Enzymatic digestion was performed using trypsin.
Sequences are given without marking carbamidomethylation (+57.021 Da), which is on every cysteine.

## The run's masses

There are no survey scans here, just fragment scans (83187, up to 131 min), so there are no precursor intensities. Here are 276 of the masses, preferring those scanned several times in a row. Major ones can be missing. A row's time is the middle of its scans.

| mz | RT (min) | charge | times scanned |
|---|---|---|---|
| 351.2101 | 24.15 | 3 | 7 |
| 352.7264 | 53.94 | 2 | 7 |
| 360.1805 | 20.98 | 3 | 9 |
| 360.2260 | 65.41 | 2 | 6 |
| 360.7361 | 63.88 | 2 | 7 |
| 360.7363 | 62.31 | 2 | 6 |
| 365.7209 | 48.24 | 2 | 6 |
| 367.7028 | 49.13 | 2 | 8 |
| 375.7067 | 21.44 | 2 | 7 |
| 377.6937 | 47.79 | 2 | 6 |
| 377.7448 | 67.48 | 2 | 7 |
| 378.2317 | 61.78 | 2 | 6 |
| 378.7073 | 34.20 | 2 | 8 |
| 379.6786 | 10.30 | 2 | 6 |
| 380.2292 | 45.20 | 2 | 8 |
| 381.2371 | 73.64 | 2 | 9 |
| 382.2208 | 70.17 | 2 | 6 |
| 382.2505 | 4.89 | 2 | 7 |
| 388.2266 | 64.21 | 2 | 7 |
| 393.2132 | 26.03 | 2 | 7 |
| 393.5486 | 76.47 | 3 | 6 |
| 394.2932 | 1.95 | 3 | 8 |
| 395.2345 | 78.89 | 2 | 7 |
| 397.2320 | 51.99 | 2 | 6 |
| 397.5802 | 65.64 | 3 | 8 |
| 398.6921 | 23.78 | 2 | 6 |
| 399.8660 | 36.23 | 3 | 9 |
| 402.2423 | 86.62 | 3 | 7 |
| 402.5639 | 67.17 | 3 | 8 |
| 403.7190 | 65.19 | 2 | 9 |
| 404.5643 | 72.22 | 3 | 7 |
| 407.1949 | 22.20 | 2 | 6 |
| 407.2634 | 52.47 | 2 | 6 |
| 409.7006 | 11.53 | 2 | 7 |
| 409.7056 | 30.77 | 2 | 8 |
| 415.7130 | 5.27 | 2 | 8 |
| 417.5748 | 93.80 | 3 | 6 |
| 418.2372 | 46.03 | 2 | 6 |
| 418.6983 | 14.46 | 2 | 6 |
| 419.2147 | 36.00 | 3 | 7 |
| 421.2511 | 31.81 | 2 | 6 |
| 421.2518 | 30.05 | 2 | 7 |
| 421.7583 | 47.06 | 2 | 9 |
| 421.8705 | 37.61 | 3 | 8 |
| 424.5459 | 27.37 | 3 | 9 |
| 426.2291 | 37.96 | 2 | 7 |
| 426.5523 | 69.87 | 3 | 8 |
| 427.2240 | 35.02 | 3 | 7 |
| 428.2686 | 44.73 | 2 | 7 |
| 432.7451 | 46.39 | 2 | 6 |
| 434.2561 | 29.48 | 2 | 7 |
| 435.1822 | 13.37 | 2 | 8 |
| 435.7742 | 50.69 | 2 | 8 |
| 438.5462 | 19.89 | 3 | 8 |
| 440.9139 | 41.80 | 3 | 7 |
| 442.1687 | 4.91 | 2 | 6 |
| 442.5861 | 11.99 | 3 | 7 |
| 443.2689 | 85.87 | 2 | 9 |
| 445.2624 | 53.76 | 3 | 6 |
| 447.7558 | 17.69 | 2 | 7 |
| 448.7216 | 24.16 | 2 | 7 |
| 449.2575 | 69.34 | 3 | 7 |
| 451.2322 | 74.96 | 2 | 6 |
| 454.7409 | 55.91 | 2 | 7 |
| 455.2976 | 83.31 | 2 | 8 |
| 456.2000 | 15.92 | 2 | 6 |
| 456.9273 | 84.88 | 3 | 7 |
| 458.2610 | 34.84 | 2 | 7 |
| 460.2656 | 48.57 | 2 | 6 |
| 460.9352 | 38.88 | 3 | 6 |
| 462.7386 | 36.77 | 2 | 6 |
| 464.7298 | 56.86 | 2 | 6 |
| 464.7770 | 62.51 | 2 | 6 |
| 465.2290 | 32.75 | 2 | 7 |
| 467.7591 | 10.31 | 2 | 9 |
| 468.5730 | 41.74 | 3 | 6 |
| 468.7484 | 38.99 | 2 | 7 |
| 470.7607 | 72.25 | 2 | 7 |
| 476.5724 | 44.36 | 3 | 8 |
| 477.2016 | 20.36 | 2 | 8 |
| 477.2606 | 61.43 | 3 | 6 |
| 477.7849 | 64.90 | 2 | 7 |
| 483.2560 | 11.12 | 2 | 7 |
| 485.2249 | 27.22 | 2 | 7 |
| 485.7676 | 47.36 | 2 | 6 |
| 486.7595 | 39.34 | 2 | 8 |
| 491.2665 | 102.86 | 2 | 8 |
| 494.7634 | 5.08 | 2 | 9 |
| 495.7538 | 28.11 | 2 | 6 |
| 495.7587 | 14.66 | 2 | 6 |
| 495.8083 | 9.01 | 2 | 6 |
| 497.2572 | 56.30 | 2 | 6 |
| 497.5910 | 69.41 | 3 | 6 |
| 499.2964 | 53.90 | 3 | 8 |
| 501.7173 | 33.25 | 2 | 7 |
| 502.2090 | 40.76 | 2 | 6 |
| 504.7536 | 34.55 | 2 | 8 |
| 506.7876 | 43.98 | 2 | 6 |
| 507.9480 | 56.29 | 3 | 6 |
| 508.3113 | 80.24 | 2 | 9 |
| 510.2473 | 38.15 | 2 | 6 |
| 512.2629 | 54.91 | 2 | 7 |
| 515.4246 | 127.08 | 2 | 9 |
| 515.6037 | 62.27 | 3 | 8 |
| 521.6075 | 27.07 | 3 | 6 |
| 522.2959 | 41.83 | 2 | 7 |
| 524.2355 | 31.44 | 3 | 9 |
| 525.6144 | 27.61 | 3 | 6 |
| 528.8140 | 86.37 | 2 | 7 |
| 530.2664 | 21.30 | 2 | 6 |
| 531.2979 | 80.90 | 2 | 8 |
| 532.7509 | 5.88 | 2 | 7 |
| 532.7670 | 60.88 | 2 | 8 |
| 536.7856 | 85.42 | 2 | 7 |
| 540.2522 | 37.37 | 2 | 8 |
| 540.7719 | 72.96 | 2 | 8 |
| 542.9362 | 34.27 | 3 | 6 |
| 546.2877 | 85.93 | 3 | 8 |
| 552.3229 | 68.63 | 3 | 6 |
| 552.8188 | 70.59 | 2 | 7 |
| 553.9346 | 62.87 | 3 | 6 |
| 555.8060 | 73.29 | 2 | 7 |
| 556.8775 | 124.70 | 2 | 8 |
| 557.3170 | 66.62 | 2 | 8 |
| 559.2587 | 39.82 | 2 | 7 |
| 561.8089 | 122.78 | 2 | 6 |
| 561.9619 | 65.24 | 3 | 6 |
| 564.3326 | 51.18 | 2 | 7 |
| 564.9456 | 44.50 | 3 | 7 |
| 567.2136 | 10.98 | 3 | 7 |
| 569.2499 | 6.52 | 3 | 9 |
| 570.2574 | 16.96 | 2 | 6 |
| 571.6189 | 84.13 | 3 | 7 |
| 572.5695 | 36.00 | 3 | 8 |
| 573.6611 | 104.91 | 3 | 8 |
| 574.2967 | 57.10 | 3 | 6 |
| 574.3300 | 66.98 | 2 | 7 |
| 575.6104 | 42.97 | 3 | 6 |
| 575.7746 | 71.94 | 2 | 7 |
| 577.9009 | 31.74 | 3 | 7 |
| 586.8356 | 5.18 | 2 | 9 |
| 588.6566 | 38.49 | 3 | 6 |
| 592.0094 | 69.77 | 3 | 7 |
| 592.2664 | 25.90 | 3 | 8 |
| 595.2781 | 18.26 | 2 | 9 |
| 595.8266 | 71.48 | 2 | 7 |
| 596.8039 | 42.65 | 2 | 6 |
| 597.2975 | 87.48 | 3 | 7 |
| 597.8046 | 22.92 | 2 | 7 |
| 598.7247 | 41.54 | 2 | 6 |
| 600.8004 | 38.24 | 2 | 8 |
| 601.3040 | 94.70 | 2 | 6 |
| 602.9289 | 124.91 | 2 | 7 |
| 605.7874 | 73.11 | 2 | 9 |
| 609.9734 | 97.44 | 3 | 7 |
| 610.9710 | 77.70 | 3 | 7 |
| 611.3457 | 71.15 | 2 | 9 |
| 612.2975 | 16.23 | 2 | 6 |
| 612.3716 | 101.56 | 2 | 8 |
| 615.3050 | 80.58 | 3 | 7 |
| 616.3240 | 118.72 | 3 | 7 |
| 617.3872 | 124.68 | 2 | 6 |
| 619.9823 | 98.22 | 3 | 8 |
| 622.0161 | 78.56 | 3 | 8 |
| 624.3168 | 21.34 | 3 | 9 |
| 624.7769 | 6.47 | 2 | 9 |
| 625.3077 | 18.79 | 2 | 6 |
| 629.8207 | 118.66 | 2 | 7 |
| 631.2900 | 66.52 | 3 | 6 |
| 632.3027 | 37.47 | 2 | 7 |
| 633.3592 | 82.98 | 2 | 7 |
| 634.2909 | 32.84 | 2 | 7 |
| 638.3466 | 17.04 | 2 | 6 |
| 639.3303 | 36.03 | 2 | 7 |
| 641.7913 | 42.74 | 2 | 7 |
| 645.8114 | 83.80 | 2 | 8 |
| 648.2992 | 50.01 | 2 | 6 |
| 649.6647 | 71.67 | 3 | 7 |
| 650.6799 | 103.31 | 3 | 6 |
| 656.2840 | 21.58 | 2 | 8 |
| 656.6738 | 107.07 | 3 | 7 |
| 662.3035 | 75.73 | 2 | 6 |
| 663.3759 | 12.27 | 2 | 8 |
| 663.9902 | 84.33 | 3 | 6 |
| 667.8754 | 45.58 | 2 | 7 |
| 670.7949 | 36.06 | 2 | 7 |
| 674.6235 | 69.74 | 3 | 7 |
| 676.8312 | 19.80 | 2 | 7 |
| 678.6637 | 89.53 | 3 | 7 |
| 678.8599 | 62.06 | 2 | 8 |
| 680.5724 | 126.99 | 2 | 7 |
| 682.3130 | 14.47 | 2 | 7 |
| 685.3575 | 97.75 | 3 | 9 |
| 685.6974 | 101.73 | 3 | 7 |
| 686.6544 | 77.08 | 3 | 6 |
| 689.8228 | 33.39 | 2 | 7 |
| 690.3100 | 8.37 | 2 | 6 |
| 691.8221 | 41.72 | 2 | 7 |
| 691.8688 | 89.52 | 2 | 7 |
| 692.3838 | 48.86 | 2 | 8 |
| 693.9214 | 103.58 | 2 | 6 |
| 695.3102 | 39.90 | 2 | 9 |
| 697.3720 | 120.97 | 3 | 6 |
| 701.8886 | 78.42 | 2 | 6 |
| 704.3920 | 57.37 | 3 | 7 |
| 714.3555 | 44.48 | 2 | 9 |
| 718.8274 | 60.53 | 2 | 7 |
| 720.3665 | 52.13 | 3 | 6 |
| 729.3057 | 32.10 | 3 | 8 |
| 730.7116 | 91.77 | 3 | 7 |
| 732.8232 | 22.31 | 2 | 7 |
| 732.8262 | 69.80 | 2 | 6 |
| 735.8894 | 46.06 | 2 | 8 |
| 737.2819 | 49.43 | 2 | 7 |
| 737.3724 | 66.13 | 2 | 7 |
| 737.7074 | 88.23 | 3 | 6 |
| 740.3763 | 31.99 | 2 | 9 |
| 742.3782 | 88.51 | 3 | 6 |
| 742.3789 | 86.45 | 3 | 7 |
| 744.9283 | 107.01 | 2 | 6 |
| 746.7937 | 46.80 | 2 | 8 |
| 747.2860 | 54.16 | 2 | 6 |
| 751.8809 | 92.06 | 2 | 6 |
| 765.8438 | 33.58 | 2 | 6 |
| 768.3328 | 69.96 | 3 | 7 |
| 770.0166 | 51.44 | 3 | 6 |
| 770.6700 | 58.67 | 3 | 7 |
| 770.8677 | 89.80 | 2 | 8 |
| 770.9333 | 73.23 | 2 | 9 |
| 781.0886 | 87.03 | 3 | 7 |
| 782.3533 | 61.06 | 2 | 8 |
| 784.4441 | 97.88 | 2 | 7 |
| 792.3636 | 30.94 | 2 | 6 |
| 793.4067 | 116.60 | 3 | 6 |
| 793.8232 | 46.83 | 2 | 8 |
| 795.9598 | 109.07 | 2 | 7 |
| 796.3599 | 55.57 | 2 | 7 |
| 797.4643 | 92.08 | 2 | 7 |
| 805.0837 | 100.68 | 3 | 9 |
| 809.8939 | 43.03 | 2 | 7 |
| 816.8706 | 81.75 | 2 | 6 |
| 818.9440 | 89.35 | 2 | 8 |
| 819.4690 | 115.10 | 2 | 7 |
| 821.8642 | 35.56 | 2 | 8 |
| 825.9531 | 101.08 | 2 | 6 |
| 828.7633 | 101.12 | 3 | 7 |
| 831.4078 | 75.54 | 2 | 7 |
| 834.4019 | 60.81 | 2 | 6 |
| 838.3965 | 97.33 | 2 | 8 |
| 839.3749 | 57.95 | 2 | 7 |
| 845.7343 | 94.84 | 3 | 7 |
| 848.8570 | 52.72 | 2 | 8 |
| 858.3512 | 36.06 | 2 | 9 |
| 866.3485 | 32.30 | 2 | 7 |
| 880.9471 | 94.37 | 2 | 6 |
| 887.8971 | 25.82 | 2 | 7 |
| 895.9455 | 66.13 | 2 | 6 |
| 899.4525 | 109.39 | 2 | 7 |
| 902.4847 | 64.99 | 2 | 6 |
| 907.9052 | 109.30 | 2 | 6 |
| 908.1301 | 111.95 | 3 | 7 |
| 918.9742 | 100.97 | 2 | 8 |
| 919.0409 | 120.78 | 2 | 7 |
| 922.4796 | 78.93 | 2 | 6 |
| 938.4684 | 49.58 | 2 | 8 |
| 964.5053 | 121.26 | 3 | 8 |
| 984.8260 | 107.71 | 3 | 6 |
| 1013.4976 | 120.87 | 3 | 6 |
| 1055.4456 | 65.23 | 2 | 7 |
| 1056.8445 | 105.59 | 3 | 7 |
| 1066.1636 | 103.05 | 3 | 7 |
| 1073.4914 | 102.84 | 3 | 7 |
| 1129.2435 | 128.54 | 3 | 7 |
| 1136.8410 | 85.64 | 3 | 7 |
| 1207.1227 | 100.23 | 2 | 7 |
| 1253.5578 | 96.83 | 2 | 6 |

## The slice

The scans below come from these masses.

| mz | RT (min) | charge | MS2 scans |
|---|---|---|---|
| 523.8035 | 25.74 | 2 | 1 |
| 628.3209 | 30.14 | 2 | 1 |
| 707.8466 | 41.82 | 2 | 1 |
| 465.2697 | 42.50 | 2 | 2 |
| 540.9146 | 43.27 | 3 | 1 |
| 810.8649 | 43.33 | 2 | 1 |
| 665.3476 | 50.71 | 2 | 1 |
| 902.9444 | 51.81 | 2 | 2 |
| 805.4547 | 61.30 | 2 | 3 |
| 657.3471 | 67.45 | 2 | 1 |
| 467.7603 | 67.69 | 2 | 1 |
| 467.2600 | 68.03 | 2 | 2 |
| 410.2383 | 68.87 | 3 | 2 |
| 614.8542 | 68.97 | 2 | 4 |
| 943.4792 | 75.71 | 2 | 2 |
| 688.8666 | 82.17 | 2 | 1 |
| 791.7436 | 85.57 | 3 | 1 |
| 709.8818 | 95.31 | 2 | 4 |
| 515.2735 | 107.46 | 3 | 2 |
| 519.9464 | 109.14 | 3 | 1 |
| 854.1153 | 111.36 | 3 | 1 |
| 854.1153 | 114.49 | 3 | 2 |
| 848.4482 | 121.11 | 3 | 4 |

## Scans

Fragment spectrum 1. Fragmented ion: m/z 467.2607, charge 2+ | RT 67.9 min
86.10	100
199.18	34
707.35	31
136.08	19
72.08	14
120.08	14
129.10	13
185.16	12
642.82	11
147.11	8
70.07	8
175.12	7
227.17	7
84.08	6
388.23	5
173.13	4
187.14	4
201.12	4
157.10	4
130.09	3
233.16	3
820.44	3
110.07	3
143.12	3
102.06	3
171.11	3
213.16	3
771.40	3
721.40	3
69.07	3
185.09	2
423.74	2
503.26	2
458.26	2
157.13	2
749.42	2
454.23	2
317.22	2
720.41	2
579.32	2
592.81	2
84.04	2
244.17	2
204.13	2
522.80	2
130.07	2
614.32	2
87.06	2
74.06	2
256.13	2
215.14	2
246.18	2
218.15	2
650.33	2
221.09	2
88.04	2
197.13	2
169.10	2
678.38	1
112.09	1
Top candidate: ILGFQGGNK, 0.75; else something unlisted, 0.25
Fragment matches: Imm-Q-NH3 = 84.04; Imm-K-NH3 = 84.08; Imm-L/I = 86.10; Imm-N = 87.06; Imm-F = 120.08; y1-H2O = 129.10; y1-NH3 = 130.09; internal LG-CO = 143.12; y1 = 147.11; internal LG = 171.11; a2 = 199.18; b2 = 227.17; precursor-H2O++ = 458.26; y5 = 503.26; y6 = 650.33; y7 = 707.35; y8 = 820.44

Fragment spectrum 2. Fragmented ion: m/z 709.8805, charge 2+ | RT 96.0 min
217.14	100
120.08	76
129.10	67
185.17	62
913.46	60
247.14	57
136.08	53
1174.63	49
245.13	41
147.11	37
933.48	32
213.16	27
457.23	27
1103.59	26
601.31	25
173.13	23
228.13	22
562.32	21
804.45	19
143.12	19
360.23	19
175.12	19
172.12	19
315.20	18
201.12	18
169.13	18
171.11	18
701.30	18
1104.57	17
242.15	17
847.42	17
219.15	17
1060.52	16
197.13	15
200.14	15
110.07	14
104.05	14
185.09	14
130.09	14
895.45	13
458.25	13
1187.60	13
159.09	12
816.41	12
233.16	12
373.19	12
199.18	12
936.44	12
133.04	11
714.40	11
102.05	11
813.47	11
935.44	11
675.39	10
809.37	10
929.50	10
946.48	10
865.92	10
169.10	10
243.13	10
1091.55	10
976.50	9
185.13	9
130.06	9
Top candidate: MIAGLEEISGGTLK, 0.99
Fragment matches: Imm-E = 102.05; Imm-M = 104.05; y1-H2O = 129.10; y1-NH3 = 130.09; y1 = 147.11; a2 = 217.14; internal IAG = 242.15; b2 = 245.13; b4 = 373.19; y6 = 562.32; y7 = 675.39; y8 = 804.45; y9 = 933.48; y11 = 1103.59; y12 = 1174.63

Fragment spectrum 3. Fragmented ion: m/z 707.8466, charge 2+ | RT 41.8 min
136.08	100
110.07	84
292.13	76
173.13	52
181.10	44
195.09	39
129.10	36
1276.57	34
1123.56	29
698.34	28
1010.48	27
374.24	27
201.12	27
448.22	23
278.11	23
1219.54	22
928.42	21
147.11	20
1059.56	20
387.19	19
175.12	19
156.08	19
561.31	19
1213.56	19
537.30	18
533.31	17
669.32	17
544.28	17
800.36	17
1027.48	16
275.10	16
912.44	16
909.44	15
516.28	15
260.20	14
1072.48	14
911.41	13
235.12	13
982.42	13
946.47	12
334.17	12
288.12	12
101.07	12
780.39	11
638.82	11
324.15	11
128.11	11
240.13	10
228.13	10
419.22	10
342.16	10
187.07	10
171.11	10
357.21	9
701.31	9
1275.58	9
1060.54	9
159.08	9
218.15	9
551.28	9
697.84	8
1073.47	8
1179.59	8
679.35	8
Top candidate: YQLTETQSM[Oxidation]VAK, 0.99
Fragment matches: Imm-Q = 101.07; y1-H2O = 129.10; Imm-Y = 136.08; y1 = 147.11; y2-NH3 = 201.12; y2 = 218.15; b2-NH3 = 275.10; b2 = 292.13; y5 = 551.28; y6 = 679.35; y7 = 780.39; y8 = 909.44; y9 = 1010.48; y10 = 1123.56

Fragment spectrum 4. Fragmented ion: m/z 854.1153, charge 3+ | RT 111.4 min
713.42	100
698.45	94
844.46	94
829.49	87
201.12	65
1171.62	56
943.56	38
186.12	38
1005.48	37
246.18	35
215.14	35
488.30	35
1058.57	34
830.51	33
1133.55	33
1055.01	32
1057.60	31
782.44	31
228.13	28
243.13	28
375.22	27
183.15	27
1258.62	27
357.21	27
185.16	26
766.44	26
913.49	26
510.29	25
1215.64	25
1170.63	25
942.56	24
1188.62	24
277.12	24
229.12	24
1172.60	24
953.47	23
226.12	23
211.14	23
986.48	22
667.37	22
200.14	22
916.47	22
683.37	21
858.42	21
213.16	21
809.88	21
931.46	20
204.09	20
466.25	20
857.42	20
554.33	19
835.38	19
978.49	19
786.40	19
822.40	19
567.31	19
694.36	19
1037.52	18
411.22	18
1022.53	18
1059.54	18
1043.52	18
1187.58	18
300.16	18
Top candidate: AGKP[Oxidation]AIEVFEEAMNNIMPLLEVK isolated at M+1, 0.85; else something unlisted, 0.15
Fragment matches: y2 = 246.18; y3-H2O = 357.21; y3 = 375.22; y4 = 488.30; b6 = 554.33; b7 = 683.37; y6 = 698.45; b8 = 782.44; y7 = 829.49; b16-NH3++ = 857.42; b17++ = 931.46; y8 = 942.56; b11 = 1187.58; b12 = 1258.62

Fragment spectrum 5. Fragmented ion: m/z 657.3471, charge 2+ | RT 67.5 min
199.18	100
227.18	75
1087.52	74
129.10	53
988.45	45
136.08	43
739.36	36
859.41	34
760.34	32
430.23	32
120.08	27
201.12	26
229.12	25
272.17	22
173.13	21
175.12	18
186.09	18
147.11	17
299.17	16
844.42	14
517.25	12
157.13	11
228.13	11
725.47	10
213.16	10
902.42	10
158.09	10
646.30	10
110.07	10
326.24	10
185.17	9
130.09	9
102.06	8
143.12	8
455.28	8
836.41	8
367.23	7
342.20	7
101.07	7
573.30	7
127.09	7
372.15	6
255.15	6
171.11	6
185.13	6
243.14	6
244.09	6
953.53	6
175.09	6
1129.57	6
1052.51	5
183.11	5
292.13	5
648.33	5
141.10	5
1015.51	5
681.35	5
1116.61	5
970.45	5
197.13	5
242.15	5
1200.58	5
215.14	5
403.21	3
Top candidate: IIVEVNENMPR, 0.99
Fragment matches: Imm-E = 102.06; y1-NH3 = 158.09; y1 = 175.12; internal IV-CO = 185.17; a2 = 199.18; internal VE-CO = 201.12; internal IV = 213.16; b2 = 227.18; internal VE = 229.12; internal NE = 244.09; y2-NH3 = 255.15; y2 = 272.17; b3 = 326.24; internal IVE = 342.20; y3 = 403.21; b4 = 455.28; y4 = 517.25; y5 = 646.30; precursor-H2O++ = 648.33; y6 = 760.34; y7 = 859.41; y8-H2O = 970.45; y8 = 988.45; y9 = 1087.52

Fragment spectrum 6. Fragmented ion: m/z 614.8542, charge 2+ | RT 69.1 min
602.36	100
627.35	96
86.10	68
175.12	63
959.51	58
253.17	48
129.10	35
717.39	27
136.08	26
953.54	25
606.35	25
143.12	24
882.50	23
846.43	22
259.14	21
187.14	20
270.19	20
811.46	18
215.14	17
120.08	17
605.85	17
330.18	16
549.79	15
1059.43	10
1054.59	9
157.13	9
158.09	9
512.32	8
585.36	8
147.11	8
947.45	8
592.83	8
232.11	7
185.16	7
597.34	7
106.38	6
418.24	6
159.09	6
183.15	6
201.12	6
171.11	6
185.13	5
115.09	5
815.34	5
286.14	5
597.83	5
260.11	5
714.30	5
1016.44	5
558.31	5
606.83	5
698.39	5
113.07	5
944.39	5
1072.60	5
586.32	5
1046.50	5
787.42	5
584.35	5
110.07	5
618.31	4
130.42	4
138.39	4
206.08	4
Top candidate: LRLEDALAATR, 0.99
Fragment matches: Imm-L/I = 86.10; internal AL-CO = 157.13; y1-NH3 = 158.09; y1 = 175.12; internal AL = 185.13; b2-NH3 = 253.17; y2-NH3 = 259.14; b2 = 270.19; y3-NH3 = 330.18; y4 = 418.24; b4 = 512.32; y10-NH3++ = 549.79; y10++ = 558.31; y6-H2O = 584.35; y6 = 602.36; precursor-H2O++ = 605.85; precursor-NH3++ = 606.35; b5 = 627.35; b6 = 698.39; y7 = 717.39; b7 = 811.46; y8 = 846.43; b8 = 882.50; b9 = 953.54; y9 = 959.51; b10 = 1054.59

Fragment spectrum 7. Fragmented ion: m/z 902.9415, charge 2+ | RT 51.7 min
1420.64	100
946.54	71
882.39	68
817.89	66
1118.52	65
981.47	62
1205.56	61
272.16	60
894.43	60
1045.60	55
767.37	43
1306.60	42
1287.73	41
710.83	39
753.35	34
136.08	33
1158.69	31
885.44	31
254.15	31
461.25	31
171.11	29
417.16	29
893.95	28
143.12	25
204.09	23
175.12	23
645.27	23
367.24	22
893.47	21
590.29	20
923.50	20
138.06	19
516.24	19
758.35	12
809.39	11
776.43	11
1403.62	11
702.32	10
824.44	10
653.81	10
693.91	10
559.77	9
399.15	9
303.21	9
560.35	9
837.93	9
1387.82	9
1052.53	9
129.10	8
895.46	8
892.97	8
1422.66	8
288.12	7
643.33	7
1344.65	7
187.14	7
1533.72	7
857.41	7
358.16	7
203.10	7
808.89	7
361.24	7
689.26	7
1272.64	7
Top candidate: no confident match

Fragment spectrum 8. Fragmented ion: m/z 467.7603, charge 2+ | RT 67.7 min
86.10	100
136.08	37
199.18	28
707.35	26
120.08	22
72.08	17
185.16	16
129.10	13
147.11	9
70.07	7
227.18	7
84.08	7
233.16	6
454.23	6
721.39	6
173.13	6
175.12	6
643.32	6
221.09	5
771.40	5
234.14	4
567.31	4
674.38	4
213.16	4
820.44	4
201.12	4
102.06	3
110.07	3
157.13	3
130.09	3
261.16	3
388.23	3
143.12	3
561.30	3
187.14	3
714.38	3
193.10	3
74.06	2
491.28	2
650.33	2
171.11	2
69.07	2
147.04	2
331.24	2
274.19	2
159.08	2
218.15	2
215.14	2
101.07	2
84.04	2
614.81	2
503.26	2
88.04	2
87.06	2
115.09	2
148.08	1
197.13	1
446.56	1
Top candidate: ILGFQGGNK isolated at M+1, 0.99
Fragment matches: Imm-Q-NH3 = 84.04; Imm-K-NH3 = 84.08; Imm-L/I = 86.10; Imm-N = 87.06; Imm-Q = 101.07; Imm-F = 120.08; y1-H2O = 129.10; y1-NH3 = 130.09; internal LG-CO = 143.12; y1 = 147.11; internal LG = 171.11; a2 = 199.18; b2 = 227.18; y2 = 261.16; y5 = 503.26; y6 = 650.33; y7 = 707.35; y8 = 820.44

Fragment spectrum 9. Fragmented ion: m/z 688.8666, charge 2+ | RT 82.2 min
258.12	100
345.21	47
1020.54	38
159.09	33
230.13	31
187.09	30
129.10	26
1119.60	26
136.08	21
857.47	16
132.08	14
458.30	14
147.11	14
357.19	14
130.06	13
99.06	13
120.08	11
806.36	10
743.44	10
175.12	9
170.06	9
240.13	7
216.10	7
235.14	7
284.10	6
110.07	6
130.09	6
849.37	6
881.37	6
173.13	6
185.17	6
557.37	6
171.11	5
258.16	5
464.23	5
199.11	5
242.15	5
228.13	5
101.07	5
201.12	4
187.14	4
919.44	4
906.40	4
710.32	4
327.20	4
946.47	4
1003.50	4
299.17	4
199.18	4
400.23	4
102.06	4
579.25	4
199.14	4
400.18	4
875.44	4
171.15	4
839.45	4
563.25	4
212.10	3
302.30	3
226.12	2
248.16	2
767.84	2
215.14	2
Top candidate: AWVYNGEVLPTK, 0.99
Fragment matches: Imm-E = 102.06; y1-H2O = 129.10; y1-NH3 = 130.09; Imm-Y = 136.08; y1 = 147.11; Imm-W = 159.09; internal PT-CO = 171.11; internal PT = 199.11; a2 = 230.13; y2 = 248.16; b2 = 258.12; y3-H2O = 327.20; y3 = 345.21; b3 = 357.19; internal NGEV = 400.18; y4 = 458.30; y5 = 557.37; y8-H2O = 839.45; y8 = 857.47; y9-NH3 = 1003.50; y9 = 1020.54; y10 = 1119.60

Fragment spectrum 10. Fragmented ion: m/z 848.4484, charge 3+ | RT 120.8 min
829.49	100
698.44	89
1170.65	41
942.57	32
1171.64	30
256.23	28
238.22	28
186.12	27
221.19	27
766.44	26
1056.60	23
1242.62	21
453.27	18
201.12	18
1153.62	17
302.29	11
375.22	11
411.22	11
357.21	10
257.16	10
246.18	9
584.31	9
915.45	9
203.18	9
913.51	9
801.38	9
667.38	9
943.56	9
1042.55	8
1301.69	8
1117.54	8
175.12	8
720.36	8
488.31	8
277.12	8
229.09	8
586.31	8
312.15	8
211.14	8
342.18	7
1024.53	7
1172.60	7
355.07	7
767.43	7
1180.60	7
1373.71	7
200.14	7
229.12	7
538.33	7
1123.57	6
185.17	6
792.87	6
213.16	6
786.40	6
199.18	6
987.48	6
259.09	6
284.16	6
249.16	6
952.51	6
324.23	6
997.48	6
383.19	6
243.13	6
Top candidate: AGKPAIEVFEEAMNNIMPLLEVK, 0.99
Fragment matches: internal GK = 186.12; internal EV-CO = 201.12; internal PL = 211.14; internal NN = 229.09; internal EV = 229.12; internal IE = 243.13; y2 = 246.18; b3 = 257.16; internal EE = 259.09; internal FE = 277.12; internal PLL = 324.23; y3-H2O = 357.21; y3 = 375.22; internal PAIE = 411.22; internal PLLE = 453.27; y4 = 488.31; b6 = 538.33; b11++ = 586.31; b7 = 667.38; y6 = 698.44; b8 = 766.44; b15-NH3++ = 792.87; b15++ = 801.38; y7 = 829.49; b9 = 913.51; y8 = 942.57; b10-H2O = 1024.53; b10 = 1042.55; y9 = 1056.60; y10-NH3 = 1153.62; y10 = 1170.65; b12 = 1242.62; y11 = 1301.69

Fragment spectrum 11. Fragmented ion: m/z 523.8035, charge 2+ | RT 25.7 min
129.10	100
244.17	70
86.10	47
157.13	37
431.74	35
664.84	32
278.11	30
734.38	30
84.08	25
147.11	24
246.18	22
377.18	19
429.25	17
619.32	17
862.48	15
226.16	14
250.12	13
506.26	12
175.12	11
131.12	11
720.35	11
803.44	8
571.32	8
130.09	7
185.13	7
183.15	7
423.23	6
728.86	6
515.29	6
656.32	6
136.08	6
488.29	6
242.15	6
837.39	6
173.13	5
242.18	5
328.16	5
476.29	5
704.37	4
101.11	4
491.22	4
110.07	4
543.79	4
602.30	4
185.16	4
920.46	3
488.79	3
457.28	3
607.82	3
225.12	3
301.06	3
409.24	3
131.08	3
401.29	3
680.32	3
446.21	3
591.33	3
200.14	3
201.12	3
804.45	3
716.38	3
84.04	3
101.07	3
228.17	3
Top candidate: ALKYNGGVPK, 0.99
Fragment matches: Imm-K-NH3 = 84.08; Imm-L/I = 86.10; Imm-K = 101.11; y1-H2O = 129.10; y1-NH3 = 130.09; Imm-Y = 136.08; y1 = 147.11; a2 = 157.13; b2 = 185.13; y2-H2O = 226.16; internal LK = 242.18; y2 = 244.17; internal YN-CO = 250.12; internal YN = 278.11; internal NGGV = 328.16; y8-NH3++ = 423.23; y8++ = 431.74; y5 = 457.28; b4 = 476.29; y9++ = 488.29; precursor-NH3++ = 515.29; y6 = 571.32; b7 = 704.37; y7 = 734.38; b8 = 803.44; y8 = 862.48

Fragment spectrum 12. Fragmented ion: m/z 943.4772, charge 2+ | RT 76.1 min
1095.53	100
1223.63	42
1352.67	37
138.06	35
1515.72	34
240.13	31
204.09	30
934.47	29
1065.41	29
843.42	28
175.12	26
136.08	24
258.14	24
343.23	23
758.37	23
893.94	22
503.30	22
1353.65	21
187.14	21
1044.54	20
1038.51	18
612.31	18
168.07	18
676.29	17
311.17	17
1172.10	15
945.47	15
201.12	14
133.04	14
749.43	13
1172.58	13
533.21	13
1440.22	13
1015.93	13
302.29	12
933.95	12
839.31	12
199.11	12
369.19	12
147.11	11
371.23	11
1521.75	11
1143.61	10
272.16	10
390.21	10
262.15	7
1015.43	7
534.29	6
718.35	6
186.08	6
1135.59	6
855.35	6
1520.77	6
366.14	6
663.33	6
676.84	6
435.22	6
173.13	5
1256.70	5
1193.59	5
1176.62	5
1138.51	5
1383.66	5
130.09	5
Top candidate: VTGLYEKGCEFVLQSR, 0.99
Fragment matches: Imm-C(cam) = 133.04; Imm-Y = 136.08; a2 = 173.13; y1 = 175.12; b2 = 201.12; b3-H2O = 240.13; b3 = 258.14; y2 = 262.15; internal TGL = 272.16; a4 = 343.23; b4 = 371.23; y3 = 390.21; internal TGLY = 435.22; y4 = 503.30; b5 = 534.29; y10++ = 612.31; b6 = 663.33; y11++ = 676.84; y6 = 749.43; y12++ = 758.37; y14++ = 843.42; y15++ = 893.94; precursor-H2O++ = 934.47; y8 = 1038.51; y9 = 1095.53; y10 = 1223.63; y11 = 1352.67; b12 = 1383.66; y12 = 1515.72

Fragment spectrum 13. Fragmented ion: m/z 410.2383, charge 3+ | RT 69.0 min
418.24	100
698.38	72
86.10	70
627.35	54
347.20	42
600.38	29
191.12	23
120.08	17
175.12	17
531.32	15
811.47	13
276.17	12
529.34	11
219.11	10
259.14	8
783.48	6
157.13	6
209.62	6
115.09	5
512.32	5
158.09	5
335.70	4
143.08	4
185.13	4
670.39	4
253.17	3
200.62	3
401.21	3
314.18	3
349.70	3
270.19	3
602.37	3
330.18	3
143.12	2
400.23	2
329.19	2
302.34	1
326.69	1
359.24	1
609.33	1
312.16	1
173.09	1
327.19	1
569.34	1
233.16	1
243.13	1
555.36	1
The same neutral mass as scan 6, in a different charge state and at about the same time. Shared peaks include scan 6's b2, b4, b5, b6, b7, y1 and y4.
Top candidate: LRLEDALAATR, 0.99
Fragment matches: Imm-L/I = 86.10; internal AA-CO = 115.09; internal AA = 143.08; internal AL-CO = 157.13; y1-NH3 = 158.09; internal AT = 173.09; y1 = 175.12; internal AL = 185.13; y4-H2O++ = 200.62; y4++ = 209.62; internal LE = 243.13; b2-NH3 = 253.17; y2-NH3 = 259.14; b2 = 270.19; y2 = 276.17; b5++ = 314.18; y3-H2O = 329.19; y3-NH3 = 330.18; y3 = 347.20; b6++ = 349.70; y4-H2O = 400.23; y4-NH3 = 401.21; y4 = 418.24; b4 = 512.32; y5 = 531.32; b5-H2O = 609.33; b5 = 627.35; a6 = 670.39; b6 = 698.38; b7 = 811.47

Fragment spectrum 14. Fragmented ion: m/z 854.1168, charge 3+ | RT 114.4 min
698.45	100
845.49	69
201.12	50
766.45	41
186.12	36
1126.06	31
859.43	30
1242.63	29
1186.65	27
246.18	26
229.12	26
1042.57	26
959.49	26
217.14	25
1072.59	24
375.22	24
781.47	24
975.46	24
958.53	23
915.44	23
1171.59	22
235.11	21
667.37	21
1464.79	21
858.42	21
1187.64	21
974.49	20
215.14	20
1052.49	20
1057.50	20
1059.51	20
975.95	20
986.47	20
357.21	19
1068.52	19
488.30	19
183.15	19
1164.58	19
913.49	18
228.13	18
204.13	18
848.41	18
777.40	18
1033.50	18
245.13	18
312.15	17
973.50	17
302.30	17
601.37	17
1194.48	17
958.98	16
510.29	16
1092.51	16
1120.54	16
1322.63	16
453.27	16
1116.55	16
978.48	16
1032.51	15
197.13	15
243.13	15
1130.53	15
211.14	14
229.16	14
Top candidate: AGKPAIEVFEEAMNNIM[Oxidation]PLLEVK isolated at M+1, 0.90; else AGKPAIEVFEEAMN[Deamidated]NIM[Oxidation]PLLEVK, 0.05
Either deamidation, or the instrument picked a heavier isotope.
Fragment matches under the best match: y2-NH3 = 229.16; y2 = 246.18; y3-H2O = 357.21; y3 = 375.22; internal PLLE = 453.27; y4 = 488.30; internal PAIEV = 510.29; b7 = 667.37; y6 = 698.45; b8 = 766.45; y7 = 845.49; b10 = 1042.57; y18-NH3++ = 1059.51; y9 = 1072.59; b11 = 1171.59; y10 = 1186.65; b12 = 1242.63

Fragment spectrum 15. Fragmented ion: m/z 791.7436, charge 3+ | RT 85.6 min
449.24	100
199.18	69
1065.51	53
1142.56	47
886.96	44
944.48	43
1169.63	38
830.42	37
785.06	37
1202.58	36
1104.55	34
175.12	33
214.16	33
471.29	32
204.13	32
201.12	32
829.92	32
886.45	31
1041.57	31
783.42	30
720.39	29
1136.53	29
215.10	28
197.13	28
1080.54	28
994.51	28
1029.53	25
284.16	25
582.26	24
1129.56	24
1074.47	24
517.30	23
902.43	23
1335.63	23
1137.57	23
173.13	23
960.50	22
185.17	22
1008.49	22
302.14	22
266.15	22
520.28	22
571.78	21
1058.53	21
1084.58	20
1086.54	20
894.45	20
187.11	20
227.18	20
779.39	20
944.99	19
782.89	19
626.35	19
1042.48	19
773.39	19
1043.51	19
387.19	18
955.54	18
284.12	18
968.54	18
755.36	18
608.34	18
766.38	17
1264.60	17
Top candidate: VDTAVDKLLEANGSDEAKALEGK, 0.99
Fragment matches: a2 = 187.11; y2 = 204.13; b2 = 215.10; b4 = 387.19; y5 = 517.30; y15++ = 766.38; y17++ = 886.96; y18++ = 944.48; b9 = 955.54; y9 = 960.50; y20++ = 1029.53; b10 = 1084.58; y11-H2O = 1086.54; y11 = 1104.55; y22++ = 1137.57

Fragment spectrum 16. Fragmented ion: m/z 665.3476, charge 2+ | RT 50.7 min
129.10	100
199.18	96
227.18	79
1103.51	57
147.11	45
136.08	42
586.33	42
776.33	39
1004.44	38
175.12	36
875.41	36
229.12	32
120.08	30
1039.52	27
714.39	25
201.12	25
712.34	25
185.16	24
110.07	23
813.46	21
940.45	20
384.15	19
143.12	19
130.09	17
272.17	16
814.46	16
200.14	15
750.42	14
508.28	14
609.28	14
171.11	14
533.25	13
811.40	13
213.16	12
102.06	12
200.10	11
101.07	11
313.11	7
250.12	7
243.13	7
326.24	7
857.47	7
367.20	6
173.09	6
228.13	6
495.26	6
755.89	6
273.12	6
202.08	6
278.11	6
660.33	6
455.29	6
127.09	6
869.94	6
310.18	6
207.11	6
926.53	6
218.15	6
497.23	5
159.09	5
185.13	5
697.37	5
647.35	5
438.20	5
Compared with scan 5, the neutral mass is about 16.00 Da heavier. Shared peaks include scan 5's b2, b3, b4, y1 and y2. Shifted by that mass: scan 5's y4 to 533.25, y6 to 776.33, y7 to 875.41, y8 to 1004.44, y9 to 1103.51.
Top candidate: IIVEVNENM[Oxidation]PR, 0.99
Fragment matches: Imm-E = 102.06; y1 = 175.12; a2 = 199.18; b2 = 227.18; y2 = 272.17; b3 = 326.24; y7++ = 438.20; b4 = 455.29; y4 = 533.25; y6-CH4SO = 712.34; y6 = 776.33; y7 = 875.41; y8-CH4SO = 940.45; y8 = 1004.44; y9-CH4SO = 1039.52; y9 = 1103.51

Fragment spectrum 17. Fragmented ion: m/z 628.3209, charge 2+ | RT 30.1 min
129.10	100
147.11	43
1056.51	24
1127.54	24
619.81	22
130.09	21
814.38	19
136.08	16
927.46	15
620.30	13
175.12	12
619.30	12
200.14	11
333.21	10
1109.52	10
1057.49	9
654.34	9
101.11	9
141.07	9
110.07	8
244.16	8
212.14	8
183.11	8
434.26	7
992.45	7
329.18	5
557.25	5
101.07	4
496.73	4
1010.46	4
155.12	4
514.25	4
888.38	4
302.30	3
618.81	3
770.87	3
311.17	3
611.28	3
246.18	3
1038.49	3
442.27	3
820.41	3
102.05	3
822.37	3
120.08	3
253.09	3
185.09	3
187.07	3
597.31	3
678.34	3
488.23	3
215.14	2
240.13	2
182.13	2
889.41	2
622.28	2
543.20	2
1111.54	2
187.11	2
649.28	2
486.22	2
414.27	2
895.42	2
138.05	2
Top candidate: KAELCGYTSVK, 0.99
Fragment matches: a1 = 101.11; Imm-E = 102.05; y1-H2O = 129.10; y1-NH3 = 130.09; Imm-Y = 136.08; y1 = 147.11; b2-H2O = 182.13; b2-NH3 = 183.11; internal SV = 187.11; b2 = 200.14; y2 = 246.18; b3-H2O = 311.17; b3 = 329.18; y3 = 333.21; a4 = 414.27; y4 = 434.26; b4 = 442.27; b9-H2O++ = 496.73; precursor-NH3++ = 619.81; y6 = 654.34; y7 = 814.38; b7 = 822.37; y8 = 927.46; b9-H2O = 992.45; b9 = 1010.46; y9-H2O = 1038.49; y9 = 1056.51; b10 = 1109.52; y10 = 1127.54

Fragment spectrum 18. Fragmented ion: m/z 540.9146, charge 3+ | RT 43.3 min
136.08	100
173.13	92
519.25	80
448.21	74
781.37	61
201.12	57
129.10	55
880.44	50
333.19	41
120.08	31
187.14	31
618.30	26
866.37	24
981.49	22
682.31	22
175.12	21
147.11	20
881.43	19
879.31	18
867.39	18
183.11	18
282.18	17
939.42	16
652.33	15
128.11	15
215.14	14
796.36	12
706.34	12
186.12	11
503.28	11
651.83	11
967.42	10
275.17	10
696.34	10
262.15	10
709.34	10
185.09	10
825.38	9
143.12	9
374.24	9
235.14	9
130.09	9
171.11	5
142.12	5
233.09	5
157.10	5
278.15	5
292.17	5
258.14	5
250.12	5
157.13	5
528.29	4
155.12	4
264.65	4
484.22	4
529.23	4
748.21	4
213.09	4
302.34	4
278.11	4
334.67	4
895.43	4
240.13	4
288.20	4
Top candidate: YKEFGAENYADASR, 0.99
Fragment matches: Imm-F = 120.08; Imm-Y = 136.08; y1 = 175.12; y2 = 262.15; b2 = 292.17; y3 = 333.19; y4 = 448.21; y5 = 519.25; y6 = 682.31; b6 = 696.34; y7 = 796.36; b7 = 825.38; b8 = 939.42

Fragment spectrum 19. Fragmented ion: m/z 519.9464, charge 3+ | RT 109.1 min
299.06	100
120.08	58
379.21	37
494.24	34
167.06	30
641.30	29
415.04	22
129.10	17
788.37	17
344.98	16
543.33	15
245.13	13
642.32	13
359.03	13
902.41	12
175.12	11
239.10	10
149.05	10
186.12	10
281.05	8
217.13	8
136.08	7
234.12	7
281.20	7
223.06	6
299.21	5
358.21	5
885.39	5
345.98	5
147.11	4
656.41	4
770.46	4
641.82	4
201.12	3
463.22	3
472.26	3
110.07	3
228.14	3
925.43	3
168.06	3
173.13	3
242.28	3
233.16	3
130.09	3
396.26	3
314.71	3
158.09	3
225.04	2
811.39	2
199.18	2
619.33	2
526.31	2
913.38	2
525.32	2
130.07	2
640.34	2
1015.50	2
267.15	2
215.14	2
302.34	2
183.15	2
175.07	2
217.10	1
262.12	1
Top candidate: GK[Methyl]VPFINFFDGFR, 0.60; else something unlisted, 0.40
Fragment matches: Imm-F = 120.08; y1-NH3 = 158.09; y1 = 175.12; internal PF-CO = 217.13; internal IN = 228.14; internal NF-CO = 234.12; internal PF = 245.13; internal NF = 262.12; b3-H2O = 281.20; b3 = 299.21; internal PFI = 358.21; y3 = 379.21; b4 = 396.26; internal PFIN = 472.26; y4 = 494.24; b5-H2O = 525.32; b5 = 543.33; internal PFINF = 619.33; y5 = 641.30; b6 = 656.41; b7 = 770.46; y6 = 788.37; y7-NH3 = 885.39; y7 = 902.41; y8 = 1015.50

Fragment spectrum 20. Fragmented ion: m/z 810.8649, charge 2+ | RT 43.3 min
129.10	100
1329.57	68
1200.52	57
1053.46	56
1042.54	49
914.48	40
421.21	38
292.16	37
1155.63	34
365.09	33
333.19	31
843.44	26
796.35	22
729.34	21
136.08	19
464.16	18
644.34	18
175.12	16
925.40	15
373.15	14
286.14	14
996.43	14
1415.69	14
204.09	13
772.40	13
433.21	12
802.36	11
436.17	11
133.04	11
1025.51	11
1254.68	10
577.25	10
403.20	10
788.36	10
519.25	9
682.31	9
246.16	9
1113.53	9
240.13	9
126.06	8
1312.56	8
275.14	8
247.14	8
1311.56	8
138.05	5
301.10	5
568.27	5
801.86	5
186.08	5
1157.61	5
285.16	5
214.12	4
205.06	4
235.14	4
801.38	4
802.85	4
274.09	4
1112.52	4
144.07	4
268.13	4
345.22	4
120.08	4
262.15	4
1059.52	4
The same neutral mass as scan 18, in a different charge state and at about the same time. Recurring here: scan 18's b2, y1, y2, y3, y5, y6 and y7.
Top candidate: YKEFGAENYADASR, 0.99
Fragment matches: Imm-F = 120.08; Imm-Y = 136.08; y1 = 175.12; y2 = 262.15; b2-NH3 = 275.14; b2 = 292.16; y3 = 333.19; b3-H2O = 403.20; b3 = 421.21; y5 = 519.25; b4 = 568.27; y6 = 682.31; y13++ = 729.34; y7 = 796.35; precursor-H2O++ = 801.86; y8 = 925.40; y9 = 996.43; y10 = 1053.46; y11 = 1200.52; y12-H2O = 1311.56; y12-H2O 13C = 1312.56; y12 = 1329.57
Probably mixed in: M[Oxidation]GCVIQAAQGQNVAR, charge 2, m/z 809.89; its peaks: b2 = 205.06; y2 = 246.16; y3 = 345.22; b3 = 365.09; b4 = 464.16; b5 = 577.25; y6 = 644.34; y7 = 772.40; y8 = 843.44; y9 = 914.48; y10 = 1042.54; y11 = 1155.63; y12 = 1254.68

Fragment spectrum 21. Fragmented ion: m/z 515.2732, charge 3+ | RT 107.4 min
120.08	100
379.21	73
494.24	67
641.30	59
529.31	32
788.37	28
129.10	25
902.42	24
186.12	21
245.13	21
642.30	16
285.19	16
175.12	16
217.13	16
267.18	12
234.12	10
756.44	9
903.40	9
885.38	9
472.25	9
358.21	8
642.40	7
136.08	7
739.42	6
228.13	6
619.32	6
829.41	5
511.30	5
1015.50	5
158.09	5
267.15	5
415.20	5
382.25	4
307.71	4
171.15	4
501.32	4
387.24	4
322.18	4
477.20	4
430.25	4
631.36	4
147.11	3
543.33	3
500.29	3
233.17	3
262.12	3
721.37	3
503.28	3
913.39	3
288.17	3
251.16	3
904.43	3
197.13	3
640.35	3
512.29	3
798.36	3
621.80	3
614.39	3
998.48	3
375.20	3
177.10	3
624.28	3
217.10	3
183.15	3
Top candidate: GKVPFINFFDGFR, 0.99
Fragment matches: Imm-F = 120.08; y1-NH3 = 158.09; y1 = 175.12; b2 = 186.12; internal VP = 197.13; internal PF-CO = 217.13; internal IN = 228.13; internal NF-CO = 234.12; internal PF = 245.13; internal NF = 262.12; b3-H2O = 267.18; b3 = 285.19; y2 = 322.18; internal PFI = 358.21; internal FIN = 375.20; y3 = 379.21; b4 = 382.25; internal PFIN = 472.25; y4 = 494.24; a5 = 501.32; b5-H2O = 511.30; b5-NH3 = 512.29; b5 = 529.31; internal PFINF = 619.32; y10-NH3++ = 621.80; y5-NH3 = 624.28; y5 = 641.30; b6 = 642.40; b7-NH3 = 739.42; b7 = 756.44; y6 = 788.37; y7-NH3 = 885.38; y7 = 902.42; y8-NH3 = 998.48; y8 = 1015.50

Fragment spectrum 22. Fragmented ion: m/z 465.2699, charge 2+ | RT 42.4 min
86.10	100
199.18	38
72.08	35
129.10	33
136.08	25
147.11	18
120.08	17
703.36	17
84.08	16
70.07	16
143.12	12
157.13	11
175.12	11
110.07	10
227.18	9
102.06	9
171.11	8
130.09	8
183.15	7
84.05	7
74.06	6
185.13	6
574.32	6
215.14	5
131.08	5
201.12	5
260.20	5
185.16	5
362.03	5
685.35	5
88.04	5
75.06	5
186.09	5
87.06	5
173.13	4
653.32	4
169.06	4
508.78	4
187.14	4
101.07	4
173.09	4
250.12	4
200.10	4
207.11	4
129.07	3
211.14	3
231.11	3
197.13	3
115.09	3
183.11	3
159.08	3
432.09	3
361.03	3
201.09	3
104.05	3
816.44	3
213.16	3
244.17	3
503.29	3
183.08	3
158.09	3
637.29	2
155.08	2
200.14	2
Top candidate: LIEAENLK, 0.95
Fragment matches: Imm-E-H2O = 84.05; Imm-K-NH3 = 84.08; Imm-L/I = 86.10; Imm-N = 87.06; Imm-E = 102.06; y1-H2O = 129.10; y1-NH3 = 130.09; y1 = 147.11; a2 = 199.18; b2 = 227.18; y2 = 260.20; y4 = 503.29; y5 = 574.32; y6-H2O = 685.35; y6 = 703.36; y7 = 816.44

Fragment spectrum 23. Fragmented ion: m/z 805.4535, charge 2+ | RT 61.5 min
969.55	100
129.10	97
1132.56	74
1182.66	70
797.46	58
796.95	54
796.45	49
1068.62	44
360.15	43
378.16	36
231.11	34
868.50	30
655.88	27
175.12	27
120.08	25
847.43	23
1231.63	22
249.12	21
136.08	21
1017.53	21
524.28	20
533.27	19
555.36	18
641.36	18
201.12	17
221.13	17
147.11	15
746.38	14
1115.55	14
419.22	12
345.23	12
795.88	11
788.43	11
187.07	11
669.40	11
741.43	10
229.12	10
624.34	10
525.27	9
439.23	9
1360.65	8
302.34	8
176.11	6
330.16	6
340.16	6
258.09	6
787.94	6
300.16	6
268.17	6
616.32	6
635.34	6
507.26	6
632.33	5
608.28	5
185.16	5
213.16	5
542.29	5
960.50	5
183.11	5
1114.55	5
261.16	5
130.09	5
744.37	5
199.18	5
Top candidate: EGLKNVTAGANPIGIR, 0.99
Fragment matches: y1 = 175.12; internal VT-H2O = 183.11; b2 = 187.07; internal VT = 201.12; internal PIG = 268.17; b3 = 300.16; internal GANP = 340.16; y3 = 345.23; b5-H2O = 524.28; b5 = 542.29; y5 = 555.36; b6-NH3 = 624.34; b6 = 641.36; y13++ = 655.88; y6 = 669.40; precursor-H2O++ = 796.45; precursor-H2O++ 13C = 796.95; y8 = 797.46; y9 = 868.50; y10 = 969.55; y11 = 1068.62; y12 = 1182.66

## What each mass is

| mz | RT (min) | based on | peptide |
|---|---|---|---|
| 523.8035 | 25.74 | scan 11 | ALKYNGGVPK |
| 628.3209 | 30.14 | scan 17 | KAELCGYTSVK |
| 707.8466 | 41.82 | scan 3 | YQLTETQSM[Oxidation]VAK |
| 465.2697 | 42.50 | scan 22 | LIEAENLK |
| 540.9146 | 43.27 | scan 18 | YKEFGAENYADASR |
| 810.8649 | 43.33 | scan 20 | YKEFGAENYADASR |
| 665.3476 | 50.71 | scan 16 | IIVEVNENM[Oxidation]PR |
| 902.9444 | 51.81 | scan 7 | no label |
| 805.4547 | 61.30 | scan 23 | EGLKNVTAGANPIGIR |
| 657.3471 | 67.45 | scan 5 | IIVEVNENMPR |
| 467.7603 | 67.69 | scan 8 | ILGFQGGNK isolated at M+1 |
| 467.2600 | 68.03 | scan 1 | ILGFQGGNK (uncertain) |
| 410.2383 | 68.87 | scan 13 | LRLEDALAATR |
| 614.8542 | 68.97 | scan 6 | LRLEDALAATR |
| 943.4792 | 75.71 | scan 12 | VTGLYEKGCEFVLQSR |
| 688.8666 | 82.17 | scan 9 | AWVYNGEVLPTK |
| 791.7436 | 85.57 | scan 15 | VDTAVDKLLEANGSDEAKALEGK |
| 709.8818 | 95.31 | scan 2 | MIAGLEEISGGTLK |
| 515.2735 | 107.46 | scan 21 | GKVPFINFFDGFR |
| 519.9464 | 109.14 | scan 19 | GK[Methyl]VPFINFFDGFR (uncertain) |
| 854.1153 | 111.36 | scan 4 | AGKP[Oxidation]AIEVFEEAMNNIMPLLEVK isolated at M+1 |
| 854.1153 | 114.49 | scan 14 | AGKPAIEVFEEAMNNIM[Oxidation]PLLEVK isolated at M+1 |
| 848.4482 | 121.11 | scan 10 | AGKPAIEVFEEAMNNIMPLLEVK |